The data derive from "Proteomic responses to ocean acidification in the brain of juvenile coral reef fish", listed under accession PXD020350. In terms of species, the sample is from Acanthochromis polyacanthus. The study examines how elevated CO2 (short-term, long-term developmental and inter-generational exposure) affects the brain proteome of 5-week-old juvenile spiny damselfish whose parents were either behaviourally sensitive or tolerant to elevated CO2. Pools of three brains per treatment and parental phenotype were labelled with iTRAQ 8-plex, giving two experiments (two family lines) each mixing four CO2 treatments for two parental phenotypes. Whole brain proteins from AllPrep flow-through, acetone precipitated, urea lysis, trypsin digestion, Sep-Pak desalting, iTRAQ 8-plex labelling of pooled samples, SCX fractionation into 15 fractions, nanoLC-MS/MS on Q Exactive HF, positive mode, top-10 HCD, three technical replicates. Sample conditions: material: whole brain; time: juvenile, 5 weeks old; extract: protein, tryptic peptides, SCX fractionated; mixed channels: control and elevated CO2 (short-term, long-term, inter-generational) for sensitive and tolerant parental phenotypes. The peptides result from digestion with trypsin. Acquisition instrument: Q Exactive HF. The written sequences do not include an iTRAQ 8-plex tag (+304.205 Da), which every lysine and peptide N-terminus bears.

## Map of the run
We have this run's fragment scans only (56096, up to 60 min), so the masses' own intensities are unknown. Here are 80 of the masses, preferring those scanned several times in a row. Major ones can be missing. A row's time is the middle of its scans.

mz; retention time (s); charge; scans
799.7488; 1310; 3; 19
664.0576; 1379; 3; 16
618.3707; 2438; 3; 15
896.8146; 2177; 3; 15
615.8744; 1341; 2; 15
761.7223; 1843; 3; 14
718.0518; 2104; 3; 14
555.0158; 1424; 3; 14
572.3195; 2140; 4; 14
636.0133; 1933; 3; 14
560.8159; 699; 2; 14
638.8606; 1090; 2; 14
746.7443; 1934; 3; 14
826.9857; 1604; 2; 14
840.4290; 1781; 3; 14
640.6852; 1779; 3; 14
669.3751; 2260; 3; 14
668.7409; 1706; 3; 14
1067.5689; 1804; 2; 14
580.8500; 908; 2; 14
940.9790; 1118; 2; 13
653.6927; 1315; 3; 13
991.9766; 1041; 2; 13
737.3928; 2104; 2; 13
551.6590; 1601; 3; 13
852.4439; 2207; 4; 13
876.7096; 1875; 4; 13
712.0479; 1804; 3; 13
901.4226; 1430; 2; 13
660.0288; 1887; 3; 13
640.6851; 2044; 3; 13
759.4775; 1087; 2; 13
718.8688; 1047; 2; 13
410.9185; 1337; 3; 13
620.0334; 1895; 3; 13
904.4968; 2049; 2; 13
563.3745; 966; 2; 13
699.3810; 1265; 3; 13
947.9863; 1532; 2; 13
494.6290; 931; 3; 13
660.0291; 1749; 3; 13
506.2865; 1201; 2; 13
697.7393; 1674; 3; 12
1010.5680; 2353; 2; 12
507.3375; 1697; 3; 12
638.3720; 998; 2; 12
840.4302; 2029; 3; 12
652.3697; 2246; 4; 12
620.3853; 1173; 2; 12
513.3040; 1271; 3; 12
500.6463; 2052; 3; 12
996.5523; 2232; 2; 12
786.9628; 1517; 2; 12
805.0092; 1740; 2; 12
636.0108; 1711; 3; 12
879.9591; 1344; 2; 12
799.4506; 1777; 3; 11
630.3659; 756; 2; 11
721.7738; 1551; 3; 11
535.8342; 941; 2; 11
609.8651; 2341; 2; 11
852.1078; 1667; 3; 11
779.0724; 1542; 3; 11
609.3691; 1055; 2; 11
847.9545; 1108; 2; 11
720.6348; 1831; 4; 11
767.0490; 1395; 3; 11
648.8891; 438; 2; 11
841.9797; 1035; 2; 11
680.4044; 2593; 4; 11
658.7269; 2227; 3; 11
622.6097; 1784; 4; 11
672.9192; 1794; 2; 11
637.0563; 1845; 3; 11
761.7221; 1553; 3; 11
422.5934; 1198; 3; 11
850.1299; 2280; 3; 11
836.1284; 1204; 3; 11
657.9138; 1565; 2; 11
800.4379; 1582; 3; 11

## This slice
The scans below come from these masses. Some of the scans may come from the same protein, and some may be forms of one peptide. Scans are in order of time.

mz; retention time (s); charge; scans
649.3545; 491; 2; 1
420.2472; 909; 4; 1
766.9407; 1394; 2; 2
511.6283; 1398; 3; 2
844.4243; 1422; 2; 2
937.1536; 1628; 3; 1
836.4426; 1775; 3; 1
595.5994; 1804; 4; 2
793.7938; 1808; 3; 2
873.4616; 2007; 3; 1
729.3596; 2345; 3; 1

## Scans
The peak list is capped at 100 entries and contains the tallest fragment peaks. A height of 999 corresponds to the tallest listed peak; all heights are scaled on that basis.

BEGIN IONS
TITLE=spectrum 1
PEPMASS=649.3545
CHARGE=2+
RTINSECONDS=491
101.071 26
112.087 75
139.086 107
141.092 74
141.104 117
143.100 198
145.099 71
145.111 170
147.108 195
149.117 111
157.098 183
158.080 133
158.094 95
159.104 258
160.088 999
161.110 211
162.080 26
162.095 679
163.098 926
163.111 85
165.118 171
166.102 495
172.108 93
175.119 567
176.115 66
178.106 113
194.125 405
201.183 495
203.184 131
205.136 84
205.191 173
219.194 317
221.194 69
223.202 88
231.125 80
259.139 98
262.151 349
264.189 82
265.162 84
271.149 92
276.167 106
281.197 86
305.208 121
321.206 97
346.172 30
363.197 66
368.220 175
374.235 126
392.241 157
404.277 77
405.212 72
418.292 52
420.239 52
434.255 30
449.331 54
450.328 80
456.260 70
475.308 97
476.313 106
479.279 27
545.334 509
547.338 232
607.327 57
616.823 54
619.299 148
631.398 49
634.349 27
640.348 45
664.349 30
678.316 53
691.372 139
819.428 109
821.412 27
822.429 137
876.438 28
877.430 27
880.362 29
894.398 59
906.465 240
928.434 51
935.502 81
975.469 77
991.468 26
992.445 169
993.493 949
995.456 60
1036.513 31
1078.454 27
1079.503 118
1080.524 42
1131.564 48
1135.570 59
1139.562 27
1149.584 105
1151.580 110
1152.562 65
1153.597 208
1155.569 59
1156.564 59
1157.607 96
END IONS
Proposed sequence: SSQGSALSTR (confidence 0.90)
What each peak is:
Q immonium 101.071
R-NH3 immonium 112.087
y1-NH3 158.094
y1 175.119
y2-NH3 259.139
y5-H2O^2 265.162
y2 276.167
y3-NH3 346.172
y3 363.197
b1 392.241
b2 479.279
b3 607.327
y6 634.349
precursor-H2O^2 640.348
b4 664.349
y7 691.372
y8 819.428
b6 822.429
y9 906.465
b7 935.502

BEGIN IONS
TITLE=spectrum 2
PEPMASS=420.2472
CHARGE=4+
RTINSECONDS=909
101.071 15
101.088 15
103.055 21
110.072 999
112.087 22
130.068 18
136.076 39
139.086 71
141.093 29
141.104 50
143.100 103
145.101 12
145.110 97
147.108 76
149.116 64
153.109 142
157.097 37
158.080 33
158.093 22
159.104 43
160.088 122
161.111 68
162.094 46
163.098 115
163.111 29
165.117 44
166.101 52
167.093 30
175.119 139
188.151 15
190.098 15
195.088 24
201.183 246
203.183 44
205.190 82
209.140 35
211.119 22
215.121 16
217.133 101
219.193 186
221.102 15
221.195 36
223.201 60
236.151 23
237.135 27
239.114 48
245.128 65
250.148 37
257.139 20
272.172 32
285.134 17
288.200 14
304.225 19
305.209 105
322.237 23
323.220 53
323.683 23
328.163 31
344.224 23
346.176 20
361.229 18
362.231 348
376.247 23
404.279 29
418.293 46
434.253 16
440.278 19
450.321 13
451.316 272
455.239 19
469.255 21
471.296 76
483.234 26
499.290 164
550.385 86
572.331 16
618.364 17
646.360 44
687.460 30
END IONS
Proposed sequence: GHFPFTHVK (confidence 0.99)
What each peak is:
H immonium 110.072
b2^2 250.148
intact tag 305.209
b3^2 323.683
int PFT-H2O 328.163
y3^2 344.224
int PFT 346.176
b1 362.231
y1 451.316
a2 471.296
int PFTH 483.234
b2 499.290
y2 550.385
a3 618.364
b3 646.360

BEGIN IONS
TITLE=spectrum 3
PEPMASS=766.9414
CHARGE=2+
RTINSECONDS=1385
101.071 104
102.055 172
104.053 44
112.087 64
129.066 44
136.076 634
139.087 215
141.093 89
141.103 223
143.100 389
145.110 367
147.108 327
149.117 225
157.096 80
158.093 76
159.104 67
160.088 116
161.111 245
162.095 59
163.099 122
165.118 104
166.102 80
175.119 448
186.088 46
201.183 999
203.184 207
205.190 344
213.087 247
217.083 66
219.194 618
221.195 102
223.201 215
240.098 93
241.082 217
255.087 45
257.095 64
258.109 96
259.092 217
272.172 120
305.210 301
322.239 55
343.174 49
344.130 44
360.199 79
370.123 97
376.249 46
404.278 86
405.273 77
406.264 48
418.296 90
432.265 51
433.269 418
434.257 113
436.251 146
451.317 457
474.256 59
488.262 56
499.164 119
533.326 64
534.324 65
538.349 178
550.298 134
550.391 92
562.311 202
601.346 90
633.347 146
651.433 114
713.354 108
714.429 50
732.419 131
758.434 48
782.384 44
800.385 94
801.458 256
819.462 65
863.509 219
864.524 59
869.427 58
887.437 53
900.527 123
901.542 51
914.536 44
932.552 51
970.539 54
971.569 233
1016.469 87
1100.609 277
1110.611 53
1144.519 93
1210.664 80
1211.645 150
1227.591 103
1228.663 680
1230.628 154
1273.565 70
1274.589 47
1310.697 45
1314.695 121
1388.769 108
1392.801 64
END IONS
Proposed sequence: QEAVSLLQGQR (confidence 0.99)
What each peak is:
Q immonium 101.071
E immonium 102.055
R-NH3 immonium 112.087
y1-NH3 158.093
y1 175.119
y3-NH3 343.174
y3 360.199
a1 405.273
b1 433.269
y4 488.262
a2 534.324
b2 562.311
y5 601.346
b3 633.347
y6 714.429
b4 732.419
precursor-NH3^2 758.434
y7 801.458
b5 819.462
y8 900.527
b6-H2O 914.536
b6 932.552
y9 971.569
y10 1100.609
Probable co-eluting peptide: MNYSSEQEYPDLSK, 3+, precursor 767.05. Ions: y1 451.317, y2 538.349, b2 550.298, y3 651.433, y5 863.509, b6 1016.469, b7 1144.519, b8 1273.565

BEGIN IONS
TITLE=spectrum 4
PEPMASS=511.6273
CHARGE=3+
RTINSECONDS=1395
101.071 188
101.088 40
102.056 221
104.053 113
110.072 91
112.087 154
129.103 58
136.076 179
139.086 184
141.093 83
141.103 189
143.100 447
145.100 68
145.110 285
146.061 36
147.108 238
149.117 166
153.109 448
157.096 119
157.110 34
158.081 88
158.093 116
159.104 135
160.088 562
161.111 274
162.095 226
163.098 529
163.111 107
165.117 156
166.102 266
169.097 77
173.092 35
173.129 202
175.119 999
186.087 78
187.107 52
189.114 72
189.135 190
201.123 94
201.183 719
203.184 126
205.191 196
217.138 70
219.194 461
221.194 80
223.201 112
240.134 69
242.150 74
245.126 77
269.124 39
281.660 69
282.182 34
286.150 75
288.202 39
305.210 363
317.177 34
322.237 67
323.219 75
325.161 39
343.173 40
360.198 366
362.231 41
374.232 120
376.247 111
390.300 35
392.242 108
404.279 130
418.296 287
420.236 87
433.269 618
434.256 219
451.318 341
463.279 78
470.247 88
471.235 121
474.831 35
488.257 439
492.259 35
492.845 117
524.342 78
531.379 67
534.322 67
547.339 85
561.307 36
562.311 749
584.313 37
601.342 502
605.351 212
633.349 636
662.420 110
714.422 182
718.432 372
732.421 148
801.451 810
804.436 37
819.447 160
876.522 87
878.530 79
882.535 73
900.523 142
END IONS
The same neutral mass as scan 3, in a different charge state and at about the same time. Shared peaks include that scan's b5, y1, y3, y4, y5, y6, y7 and y8.
Proposed sequence: QEAVSLLQGQR (confidence 0.99)
What each peak is:
Q immonium 101.071
E immonium 102.056
R-NH3 immonium 112.087
y1-H2O 157.110
y1-NH3 158.093
y1 175.119
y2-NH3 286.150
intact tag 305.210
y3-NH3 343.173
y3 360.198
b1 433.269
y4-H2O 470.247
y4-NH3 471.235
y4 488.257
a2 534.322
b2 562.311
y5-NH3 584.313
y5 601.342
a3 605.351
b3 633.349
y6 714.422
b4 732.421
y7 801.451
b5 819.447
y8 900.523

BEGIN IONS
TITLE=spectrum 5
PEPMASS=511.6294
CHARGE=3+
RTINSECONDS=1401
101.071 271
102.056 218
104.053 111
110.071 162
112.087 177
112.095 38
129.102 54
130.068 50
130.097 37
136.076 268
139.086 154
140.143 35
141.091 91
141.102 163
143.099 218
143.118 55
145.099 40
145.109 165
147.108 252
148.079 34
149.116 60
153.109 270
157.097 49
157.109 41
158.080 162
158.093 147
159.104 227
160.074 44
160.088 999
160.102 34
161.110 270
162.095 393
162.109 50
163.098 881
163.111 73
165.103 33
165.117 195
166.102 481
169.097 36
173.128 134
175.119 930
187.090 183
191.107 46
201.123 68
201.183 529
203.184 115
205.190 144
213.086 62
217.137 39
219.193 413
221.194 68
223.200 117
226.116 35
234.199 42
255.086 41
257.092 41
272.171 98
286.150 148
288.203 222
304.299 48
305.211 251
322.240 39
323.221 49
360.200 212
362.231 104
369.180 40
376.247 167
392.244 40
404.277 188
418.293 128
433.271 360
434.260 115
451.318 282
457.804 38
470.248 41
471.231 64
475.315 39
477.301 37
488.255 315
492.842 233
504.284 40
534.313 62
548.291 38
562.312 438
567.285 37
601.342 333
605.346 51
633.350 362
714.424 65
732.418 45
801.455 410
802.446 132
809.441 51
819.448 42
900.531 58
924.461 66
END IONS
Same neutral mass as scan 3, at another charge and at about the same time. Recurring here: scan 3's b5, y1, y3, y4, y5, y6, y7 and y8.
Proposed sequence: QEAVSLLQGQR (confidence 0.99)
What each peak is:
Q immonium 101.071
E immonium 102.056
R-NH3 immonium 112.087
y1-H2O 157.109
y1-NH3 158.093
y1 175.119
y2-NH3 286.150
intact tag 305.211
y3 360.200
b1 433.271
y4-H2O 470.248
y4-NH3 471.231
y4 488.255
a2 534.313
b2 562.312
y5 601.342
a3 605.346
b3 633.350
y6 714.424
b4 732.418
y7 801.455
b5 819.448
y8 900.531

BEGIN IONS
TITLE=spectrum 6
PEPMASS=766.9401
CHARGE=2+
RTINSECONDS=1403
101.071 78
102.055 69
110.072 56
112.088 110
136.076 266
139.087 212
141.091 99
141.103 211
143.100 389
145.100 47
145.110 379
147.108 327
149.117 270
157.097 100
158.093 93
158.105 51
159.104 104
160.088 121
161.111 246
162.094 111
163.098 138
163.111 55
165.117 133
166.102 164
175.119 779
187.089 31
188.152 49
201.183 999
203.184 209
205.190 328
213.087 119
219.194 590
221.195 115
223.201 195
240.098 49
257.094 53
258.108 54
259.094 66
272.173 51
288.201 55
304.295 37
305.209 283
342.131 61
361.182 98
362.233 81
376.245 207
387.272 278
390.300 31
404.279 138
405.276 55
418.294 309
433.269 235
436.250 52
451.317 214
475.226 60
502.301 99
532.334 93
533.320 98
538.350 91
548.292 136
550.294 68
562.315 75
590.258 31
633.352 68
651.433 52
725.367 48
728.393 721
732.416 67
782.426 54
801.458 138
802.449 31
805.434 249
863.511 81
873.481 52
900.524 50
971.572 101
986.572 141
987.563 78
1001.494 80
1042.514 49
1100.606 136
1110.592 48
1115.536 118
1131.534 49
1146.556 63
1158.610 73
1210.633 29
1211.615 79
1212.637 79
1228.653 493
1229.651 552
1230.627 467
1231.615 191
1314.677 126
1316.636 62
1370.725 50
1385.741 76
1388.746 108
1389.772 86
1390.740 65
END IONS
Same neutral mass as scan 5, at another charge and at about the same time. Recurring here: that scan's b1, b2, b3, b4, y1, y7 and y8.
Proposed sequence: QEAVSLLQGQR (confidence 0.90)
What each peak is:
Q immonium 101.071
E immonium 102.055
R-NH3 immonium 112.088
y1-NH3 158.093
y1 175.119
a1 405.276
b1 433.269
b2 562.315
b3 633.352
b4 732.416
y7 801.458
y8 900.524
y9 971.572
y10 1100.606

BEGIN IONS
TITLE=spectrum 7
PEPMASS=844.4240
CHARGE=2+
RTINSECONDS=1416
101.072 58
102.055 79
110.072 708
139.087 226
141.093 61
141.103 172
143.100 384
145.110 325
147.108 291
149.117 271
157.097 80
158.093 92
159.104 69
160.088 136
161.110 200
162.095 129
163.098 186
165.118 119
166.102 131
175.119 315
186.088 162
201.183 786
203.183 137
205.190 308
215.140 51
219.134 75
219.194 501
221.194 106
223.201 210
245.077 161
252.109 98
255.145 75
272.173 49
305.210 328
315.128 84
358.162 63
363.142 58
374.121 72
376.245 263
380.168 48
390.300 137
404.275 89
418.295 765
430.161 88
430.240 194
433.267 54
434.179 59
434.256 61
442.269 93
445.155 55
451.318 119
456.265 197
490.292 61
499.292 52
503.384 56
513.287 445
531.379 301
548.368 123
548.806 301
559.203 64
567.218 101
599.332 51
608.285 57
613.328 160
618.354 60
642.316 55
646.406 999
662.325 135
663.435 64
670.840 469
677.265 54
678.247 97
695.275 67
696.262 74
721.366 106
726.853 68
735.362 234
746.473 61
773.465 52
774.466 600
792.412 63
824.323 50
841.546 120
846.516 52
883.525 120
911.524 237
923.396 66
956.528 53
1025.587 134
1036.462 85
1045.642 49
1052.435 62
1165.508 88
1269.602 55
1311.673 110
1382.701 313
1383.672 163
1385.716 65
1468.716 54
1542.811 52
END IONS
Proposed sequence: LLDQHNAEDELS (confidence 0.99)
What each peak is:
Q immonium 101.072
E immonium 102.055
H immonium 110.072
y2 219.134
intact tag 305.210
int NAE 315.128
int DEL 358.162
int EDE 374.121
int QHN 380.168
a1 390.300
b1 418.295
int AEDE 445.155
a2 503.384
b6^2 513.287
b2 531.379
b7^2 548.806
b8^2 613.328
b3 646.406
b9-NH3^2 662.325
b9^2 670.840
b10-NH3^2 726.853
b10^2 735.362
a4 746.473
b4 774.466
a5 883.525
b5 911.524

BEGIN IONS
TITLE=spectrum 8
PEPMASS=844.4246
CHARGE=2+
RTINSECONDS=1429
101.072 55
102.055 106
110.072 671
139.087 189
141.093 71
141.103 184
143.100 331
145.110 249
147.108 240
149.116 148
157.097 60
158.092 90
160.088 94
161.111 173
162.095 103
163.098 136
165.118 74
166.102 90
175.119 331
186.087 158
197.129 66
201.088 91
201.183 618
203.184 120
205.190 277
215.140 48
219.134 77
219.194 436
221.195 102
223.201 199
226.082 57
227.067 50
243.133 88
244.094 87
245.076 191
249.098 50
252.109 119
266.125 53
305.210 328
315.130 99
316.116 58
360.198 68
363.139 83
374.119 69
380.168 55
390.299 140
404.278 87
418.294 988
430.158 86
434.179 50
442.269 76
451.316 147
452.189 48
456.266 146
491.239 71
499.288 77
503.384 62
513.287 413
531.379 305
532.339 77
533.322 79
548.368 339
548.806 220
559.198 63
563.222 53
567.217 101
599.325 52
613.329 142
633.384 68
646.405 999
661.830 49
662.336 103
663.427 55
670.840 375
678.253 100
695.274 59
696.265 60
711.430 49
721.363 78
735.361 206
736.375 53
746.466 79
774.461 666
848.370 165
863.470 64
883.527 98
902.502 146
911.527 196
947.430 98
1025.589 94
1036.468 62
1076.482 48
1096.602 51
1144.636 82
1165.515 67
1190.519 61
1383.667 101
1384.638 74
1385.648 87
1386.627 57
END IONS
Same precursor as scan 7 and at about the same time. Recurring here: scan 7's b4, b5, b6^2, b7^2, b8^2, b9^2, b10^2 and y2.
Proposed sequence: LLDQHNAEDELS (confidence 0.99)
What each peak is:
Q immonium 101.072
E immonium 102.055
H immonium 110.072
y2 219.134
intact tag 305.210
int NAE 315.130
int AED 316.116
int EDE 374.119
int QHN 380.168
a1 390.299
b1 418.294
int NAED 430.158
int HNAE 452.189
a2 503.384
b6^2 513.287
b2 531.379
b7^2 548.806
b8^2 613.329
b3 646.405
b9-H2O^2 661.830
b9-NH3^2 662.336
b9^2 670.840
b10^2 735.361
a4 746.466
b4 774.461
a5 883.527
b5 911.527
b7 1096.602

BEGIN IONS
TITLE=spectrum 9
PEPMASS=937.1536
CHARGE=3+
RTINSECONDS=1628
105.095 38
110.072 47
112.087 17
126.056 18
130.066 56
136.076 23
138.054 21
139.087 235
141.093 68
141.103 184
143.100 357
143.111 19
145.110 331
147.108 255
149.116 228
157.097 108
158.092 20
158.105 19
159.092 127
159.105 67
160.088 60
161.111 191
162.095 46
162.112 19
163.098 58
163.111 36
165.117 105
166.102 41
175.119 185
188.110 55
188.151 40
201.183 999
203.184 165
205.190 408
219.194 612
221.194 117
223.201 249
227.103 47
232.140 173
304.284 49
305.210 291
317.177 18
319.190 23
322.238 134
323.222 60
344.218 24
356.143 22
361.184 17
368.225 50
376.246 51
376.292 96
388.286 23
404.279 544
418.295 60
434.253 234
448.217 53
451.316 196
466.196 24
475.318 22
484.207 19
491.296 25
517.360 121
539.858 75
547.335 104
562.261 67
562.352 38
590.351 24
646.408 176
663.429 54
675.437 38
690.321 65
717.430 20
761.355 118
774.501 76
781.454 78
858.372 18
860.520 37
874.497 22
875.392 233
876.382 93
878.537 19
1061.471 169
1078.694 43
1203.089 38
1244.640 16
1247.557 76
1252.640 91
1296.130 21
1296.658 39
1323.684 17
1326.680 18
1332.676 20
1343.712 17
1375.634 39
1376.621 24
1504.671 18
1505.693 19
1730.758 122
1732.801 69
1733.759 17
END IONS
Proposed sequence: VLEKPEEQWWNAQNSEGR picked at isotope +1 (confidence 0.99)
What each peak is:
R-NH3 immonium 112.087
y1-NH3 158.092
W immonium 159.092
y1 175.119
y2 232.140
int PEE 356.143
y3 361.184
a1 376.292
b1 404.279
y4 448.217
int PEEQ 484.207
b2 517.360
b4^2 539.858
y5 562.261
b3 646.408
int LEK 675.437
y6 690.321
b7^2 717.430
y7 761.355
b8^2 781.454
y8-NH3 858.372
b9^2 874.497
y8 875.392
y9 1061.471
b4 1078.694
y17^2 1203.089
y10 1247.557
y11 1375.634
y12 1504.671
y14 1730.758

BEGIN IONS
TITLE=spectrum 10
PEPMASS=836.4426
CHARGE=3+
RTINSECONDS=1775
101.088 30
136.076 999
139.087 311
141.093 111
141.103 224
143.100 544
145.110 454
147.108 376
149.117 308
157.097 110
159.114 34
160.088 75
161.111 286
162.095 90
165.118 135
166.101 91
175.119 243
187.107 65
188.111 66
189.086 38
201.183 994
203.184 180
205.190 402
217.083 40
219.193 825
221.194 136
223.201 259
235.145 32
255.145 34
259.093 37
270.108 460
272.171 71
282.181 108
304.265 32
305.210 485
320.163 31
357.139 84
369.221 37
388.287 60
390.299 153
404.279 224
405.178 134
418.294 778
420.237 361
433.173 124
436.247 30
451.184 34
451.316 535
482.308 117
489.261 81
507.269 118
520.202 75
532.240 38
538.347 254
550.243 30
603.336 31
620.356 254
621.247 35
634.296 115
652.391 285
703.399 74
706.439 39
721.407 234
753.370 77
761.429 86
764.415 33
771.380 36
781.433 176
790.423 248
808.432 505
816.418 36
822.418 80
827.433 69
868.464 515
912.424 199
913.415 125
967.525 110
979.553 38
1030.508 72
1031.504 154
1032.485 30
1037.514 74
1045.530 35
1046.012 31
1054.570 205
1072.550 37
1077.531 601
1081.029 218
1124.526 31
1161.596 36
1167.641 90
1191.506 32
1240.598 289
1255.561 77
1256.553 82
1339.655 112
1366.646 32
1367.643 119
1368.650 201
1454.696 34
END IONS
Proposed sequence: DSITSPGDYVLSVSENSK picked at isotope +1 (confidence 0.99)
What each peak is:
Y immonium 136.076
int PGD 270.108
intact tag 305.210
int SPGD 357.139
b1 420.237
int PGDY 433.173
y1 451.316
b2-H2O 489.261
b2 507.269
int PGDYV 532.240
y2 538.347
b3 620.356
y3 652.391
b4 721.407
y4 781.433
b5-H2O 790.423
b5 808.432
y5 868.464
y6 967.525
y7 1054.570
b8 1077.531
y8 1167.641
b9 1240.598
b10 1339.655

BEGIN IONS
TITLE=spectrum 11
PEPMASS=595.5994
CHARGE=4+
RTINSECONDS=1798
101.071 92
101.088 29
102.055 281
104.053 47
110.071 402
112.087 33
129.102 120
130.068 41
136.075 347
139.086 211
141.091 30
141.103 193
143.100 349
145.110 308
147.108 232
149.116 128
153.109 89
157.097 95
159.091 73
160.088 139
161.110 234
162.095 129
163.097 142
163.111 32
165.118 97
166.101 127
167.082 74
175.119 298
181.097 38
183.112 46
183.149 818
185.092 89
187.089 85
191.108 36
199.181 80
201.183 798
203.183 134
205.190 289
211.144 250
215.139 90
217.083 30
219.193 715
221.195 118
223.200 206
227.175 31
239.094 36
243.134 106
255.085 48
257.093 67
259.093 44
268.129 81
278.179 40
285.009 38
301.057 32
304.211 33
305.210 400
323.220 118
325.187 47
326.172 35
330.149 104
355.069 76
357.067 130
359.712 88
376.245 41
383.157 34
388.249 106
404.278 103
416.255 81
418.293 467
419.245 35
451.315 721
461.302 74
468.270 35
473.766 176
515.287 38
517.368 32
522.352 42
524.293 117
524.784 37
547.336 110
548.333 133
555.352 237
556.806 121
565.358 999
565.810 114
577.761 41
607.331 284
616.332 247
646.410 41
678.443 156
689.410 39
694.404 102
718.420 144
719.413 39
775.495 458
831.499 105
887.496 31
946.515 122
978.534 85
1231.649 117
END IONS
Proposed sequence: IHYLDTTTLIEPINK (confidence 0.99)
What each peak is:
E immonium 102.055
H immonium 110.071
Y immonium 136.075
b2^2 278.179
intact tag 305.210
int PIN 325.187
b3^2 359.712
y4^2 388.249
b4^2 416.255
b1 418.293
y1 451.315
b5^2 473.766
b6-H2O^2 515.287
b6^2 524.293
y2-NH3 548.333
b2 555.352
y2 565.358
b7-H2O^2 565.810
b8-H2O^2 616.332
y3 678.443
b3 718.420
y4 775.495
b4 831.499
b5 946.515
b8-H2O 1231.649

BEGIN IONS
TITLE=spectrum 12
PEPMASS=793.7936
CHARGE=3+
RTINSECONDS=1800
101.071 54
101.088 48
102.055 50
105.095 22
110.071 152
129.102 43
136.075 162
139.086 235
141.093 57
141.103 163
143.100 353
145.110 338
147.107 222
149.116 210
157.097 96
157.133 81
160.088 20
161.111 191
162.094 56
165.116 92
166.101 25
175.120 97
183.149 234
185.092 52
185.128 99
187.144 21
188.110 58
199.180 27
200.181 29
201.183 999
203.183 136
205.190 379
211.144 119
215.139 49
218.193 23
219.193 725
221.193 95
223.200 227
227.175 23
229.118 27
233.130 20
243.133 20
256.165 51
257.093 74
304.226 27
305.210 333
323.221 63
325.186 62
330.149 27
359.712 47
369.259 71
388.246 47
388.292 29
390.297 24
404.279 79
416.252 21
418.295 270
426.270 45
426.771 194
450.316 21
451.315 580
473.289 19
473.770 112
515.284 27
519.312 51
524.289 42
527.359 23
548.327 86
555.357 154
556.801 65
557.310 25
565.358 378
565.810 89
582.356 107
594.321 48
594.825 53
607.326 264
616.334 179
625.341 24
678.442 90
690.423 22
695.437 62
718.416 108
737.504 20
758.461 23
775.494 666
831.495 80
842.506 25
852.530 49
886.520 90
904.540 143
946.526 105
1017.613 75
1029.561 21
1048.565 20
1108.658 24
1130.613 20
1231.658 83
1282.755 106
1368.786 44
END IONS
The same neutral mass as scan 11, at another charge and at about the same time. The peaks in common include scan 11's b5, b5^2, b6^2, y1, y2, y3, y4 and y4^2.
Proposed sequence: IHYLDTTTLIEPINK (confidence 0.99)
What each peak is:
E immonium 102.055
H immonium 110.071
Y immonium 136.075
intact tag 305.210
int PIN 325.186
b3^2 359.712
y4^2 388.246
a1 390.297
b4^2 416.252
b1 418.295
y1 451.315
b5^2 473.770
b6-H2O^2 515.284
b6^2 524.289
a2 527.359
y2-NH3 548.327
b2 555.357
y2 565.358
b7-H2O^2 565.810
b8-H2O^2 616.334
b8^2 625.341
y3 678.442
a3 690.423
b3 718.416
y4-NH3 758.461
y4 775.494
b4 831.495
y5-H2O 886.520
y5 904.540
b5 946.526
y6 1017.613
b6-H2O 1029.561
b7-H2O 1130.613
b8-H2O 1231.658

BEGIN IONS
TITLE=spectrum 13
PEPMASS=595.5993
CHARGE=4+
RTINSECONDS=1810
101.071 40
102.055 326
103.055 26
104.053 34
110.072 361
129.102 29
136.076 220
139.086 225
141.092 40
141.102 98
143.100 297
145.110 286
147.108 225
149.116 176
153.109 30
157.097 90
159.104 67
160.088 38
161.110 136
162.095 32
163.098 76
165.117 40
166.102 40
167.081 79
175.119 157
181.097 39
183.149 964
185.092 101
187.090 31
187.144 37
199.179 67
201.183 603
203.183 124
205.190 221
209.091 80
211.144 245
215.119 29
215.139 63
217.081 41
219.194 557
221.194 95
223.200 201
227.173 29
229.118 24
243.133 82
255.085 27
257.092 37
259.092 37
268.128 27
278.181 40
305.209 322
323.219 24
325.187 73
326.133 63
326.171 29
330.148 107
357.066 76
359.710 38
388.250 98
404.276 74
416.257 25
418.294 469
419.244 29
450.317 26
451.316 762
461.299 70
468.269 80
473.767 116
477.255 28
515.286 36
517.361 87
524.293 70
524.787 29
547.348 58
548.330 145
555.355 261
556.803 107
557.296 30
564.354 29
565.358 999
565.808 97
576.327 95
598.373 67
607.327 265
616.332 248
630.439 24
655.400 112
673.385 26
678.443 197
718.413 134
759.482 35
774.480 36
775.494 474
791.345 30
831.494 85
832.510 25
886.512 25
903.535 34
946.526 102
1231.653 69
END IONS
Same precursor as scan 11 and at about the same time. Shared peaks include that scan's b5, b5^2, b6^2, y1, y2, y3, y4 and y4^2.
Proposed sequence: IHYLDTTTLIEPINK (confidence 0.99)
What each peak is:
E immonium 102.055
H immonium 110.072
Y immonium 136.076
b2^2 278.181
intact tag 305.209
int PIN 325.187
b3^2 359.710
y4^2 388.250
b4^2 416.257
b1 418.294
y1 451.316
b5^2 473.767
b6-H2O^2 515.286
b6^2 524.293
y2-H2O 547.348
y2-NH3 548.330
b2 555.355
y2 565.358
b7-H2O^2 565.808
b8-H2O^2 616.332
y3 678.443
b3 718.413
y4 775.494
b4 831.494
b5 946.526
b8-H2O 1231.653

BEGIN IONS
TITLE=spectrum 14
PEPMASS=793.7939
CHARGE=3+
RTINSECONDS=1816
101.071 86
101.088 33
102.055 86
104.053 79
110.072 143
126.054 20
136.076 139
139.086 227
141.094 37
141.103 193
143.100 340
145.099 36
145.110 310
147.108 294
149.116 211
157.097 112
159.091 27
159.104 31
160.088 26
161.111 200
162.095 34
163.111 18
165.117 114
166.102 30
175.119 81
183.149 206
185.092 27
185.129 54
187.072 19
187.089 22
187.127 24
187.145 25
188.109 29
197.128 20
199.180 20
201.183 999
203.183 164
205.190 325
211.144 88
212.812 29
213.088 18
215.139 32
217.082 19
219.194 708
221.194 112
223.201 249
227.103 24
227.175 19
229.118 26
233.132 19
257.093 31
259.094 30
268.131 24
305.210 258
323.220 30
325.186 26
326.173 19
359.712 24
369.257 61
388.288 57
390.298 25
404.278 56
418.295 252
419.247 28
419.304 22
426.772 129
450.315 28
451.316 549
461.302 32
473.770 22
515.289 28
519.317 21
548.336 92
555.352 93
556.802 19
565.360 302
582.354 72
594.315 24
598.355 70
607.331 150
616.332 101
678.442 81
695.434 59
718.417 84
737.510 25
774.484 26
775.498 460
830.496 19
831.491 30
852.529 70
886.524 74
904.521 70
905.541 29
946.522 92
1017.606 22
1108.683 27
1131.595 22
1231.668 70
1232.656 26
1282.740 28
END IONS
The same precursor as scan 12 and at about the same time. The peaks in common include that scan's b3^2, b4, b5, b5^2, y1, y2, y3 and y4.
Proposed sequence: IHYLDTTTLIEPINK (confidence 0.99)
What each peak is:
E immonium 102.055
H immonium 110.072
Y immonium 136.076
intact tag 305.210
int PIN 325.186
b3^2 359.712
a1 390.298
b1 418.295
y1 451.316
b5^2 473.770
b6-H2O^2 515.289
y2-NH3 548.336
b2 555.352
y2 565.360
b8-H2O^2 616.332
y3 678.442
b3 718.417
y4 775.498
b4 831.491
y5-H2O 886.524
b5 946.522
b8-H2O 1231.668

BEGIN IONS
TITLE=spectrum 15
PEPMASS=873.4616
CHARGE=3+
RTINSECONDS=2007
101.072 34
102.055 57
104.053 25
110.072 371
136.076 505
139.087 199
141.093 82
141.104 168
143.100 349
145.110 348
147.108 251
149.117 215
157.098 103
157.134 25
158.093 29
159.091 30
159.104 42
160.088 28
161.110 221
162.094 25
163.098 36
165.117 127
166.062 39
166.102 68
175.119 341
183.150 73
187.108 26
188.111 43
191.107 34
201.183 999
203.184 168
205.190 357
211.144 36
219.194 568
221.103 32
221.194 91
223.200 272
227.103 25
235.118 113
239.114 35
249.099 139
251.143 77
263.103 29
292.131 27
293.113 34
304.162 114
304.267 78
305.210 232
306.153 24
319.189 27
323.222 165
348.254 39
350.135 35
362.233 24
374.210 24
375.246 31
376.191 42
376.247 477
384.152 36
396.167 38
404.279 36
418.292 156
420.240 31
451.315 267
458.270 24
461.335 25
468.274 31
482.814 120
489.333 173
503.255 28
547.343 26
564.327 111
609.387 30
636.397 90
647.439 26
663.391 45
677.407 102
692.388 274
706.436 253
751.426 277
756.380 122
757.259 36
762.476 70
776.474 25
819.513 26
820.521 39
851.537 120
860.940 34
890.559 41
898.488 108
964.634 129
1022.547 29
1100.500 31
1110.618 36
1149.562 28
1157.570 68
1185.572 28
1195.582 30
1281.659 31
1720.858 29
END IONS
Proposed sequence: ALFDFPGNDEEDLPFRK (confidence 0.99)
What each peak is:
E immonium 102.055
intact tag 305.210
a1 348.254
b1 376.247
y1 451.315
a2 461.335
y5^2 482.814
b2 489.333
b3 636.397
b4 751.426
y4 851.537
y12^2 860.940
b5 898.488
y12 1720.858
Probable co-eluting peptide: TTGIVMDSGDGVTHTVPIYEGYALPHAILR, 4+, precursor 872.71. Ions: y1 175.119, b3 564.327, b4 677.407, y6 706.436, b5 776.474, y7 819.513, b7 1022.547

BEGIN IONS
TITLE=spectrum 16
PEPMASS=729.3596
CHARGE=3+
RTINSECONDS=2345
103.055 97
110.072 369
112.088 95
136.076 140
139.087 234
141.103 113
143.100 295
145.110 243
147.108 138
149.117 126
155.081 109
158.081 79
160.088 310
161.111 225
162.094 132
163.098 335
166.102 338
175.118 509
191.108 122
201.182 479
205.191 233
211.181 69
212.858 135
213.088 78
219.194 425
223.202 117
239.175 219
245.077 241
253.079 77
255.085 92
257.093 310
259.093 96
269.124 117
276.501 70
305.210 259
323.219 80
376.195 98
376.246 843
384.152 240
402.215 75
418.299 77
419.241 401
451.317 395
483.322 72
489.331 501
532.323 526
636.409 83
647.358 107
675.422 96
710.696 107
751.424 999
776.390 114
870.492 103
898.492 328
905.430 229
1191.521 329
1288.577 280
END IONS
Against scan 15, this peptide measures about 432.31 Da lighter. Shared peaks include that scan's b1, b2, b3, b4 and b5. Shifted by that mass: that scan's y4 to 419.241 (y3 here), y12 to 1288.577 (y11 here).
Proposed sequence: ALFDFPGNDEEDLPFR (confidence 0.99)
What each peak is:
R-NH3 immonium 112.088
int PG 155.081
y1 175.118
int DE 245.077
int EE 259.093
int PGN 269.124
intact tag 305.210
b1 376.246
int PGND 384.152
y3-NH3 402.215
y3 419.241
b2 489.331
y4 532.323
b3 636.409
y5 647.358
b4 751.424
y6 776.390
a5 870.492
b5 898.492
y7 905.430
y10 1191.521
y11 1288.577

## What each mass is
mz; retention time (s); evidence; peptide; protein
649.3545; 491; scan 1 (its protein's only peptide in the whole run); SSQGSALSTR; DNA ligase (A0A3Q1FN01) (rests on one peptide)
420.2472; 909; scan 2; GHFPFTHVK; Adapter molecule crk (A0A3Q1GEM6)
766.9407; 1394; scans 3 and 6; QEAVSLLQGQR; Adapter molecule crk (A0A3Q1GEM6)
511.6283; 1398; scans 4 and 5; QEAVSLLQGQR; Adapter molecule crk (A0A3Q1GEM6)
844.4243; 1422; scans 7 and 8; LLDQHNAEDELS; Adapter molecule crk (A0A3Q1GEM6)
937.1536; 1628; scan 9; VLEKPEEQWWNAQNSEGR picked at isotope +1; Adapter molecule crk (A0A3Q1GEM6)
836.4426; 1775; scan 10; DSITSPGDYVLSVSENSK picked at isotope +1; Adapter molecule crk (A0A3Q1GEM6)
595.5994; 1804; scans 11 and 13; IHYLDTTTLIEPINK; Adapter molecule crk (A0A3Q1GEM6)
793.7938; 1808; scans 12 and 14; IHYLDTTTLIEPINK; Adapter molecule crk (A0A3Q1GEM6)
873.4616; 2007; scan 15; ALFDFPGNDEEDLPFRK; Adapter molecule crk (A0A3Q1GEM6)
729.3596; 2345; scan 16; ALFDFPGNDEEDLPFR; Adapter molecule crk (A0A3Q1GEM6)

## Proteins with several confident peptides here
- Scans 2, 3, 4, 5, 6, 7, 8, 9, 10, 11, 12, 13, 14, 15 and 16: 8 peptides of Adapter molecule crk (A0A3Q1GEM6). These scans cover residues 21-31, 39-56, 99-113, 139-155, 161-178 and 295-315 of its 315 residues.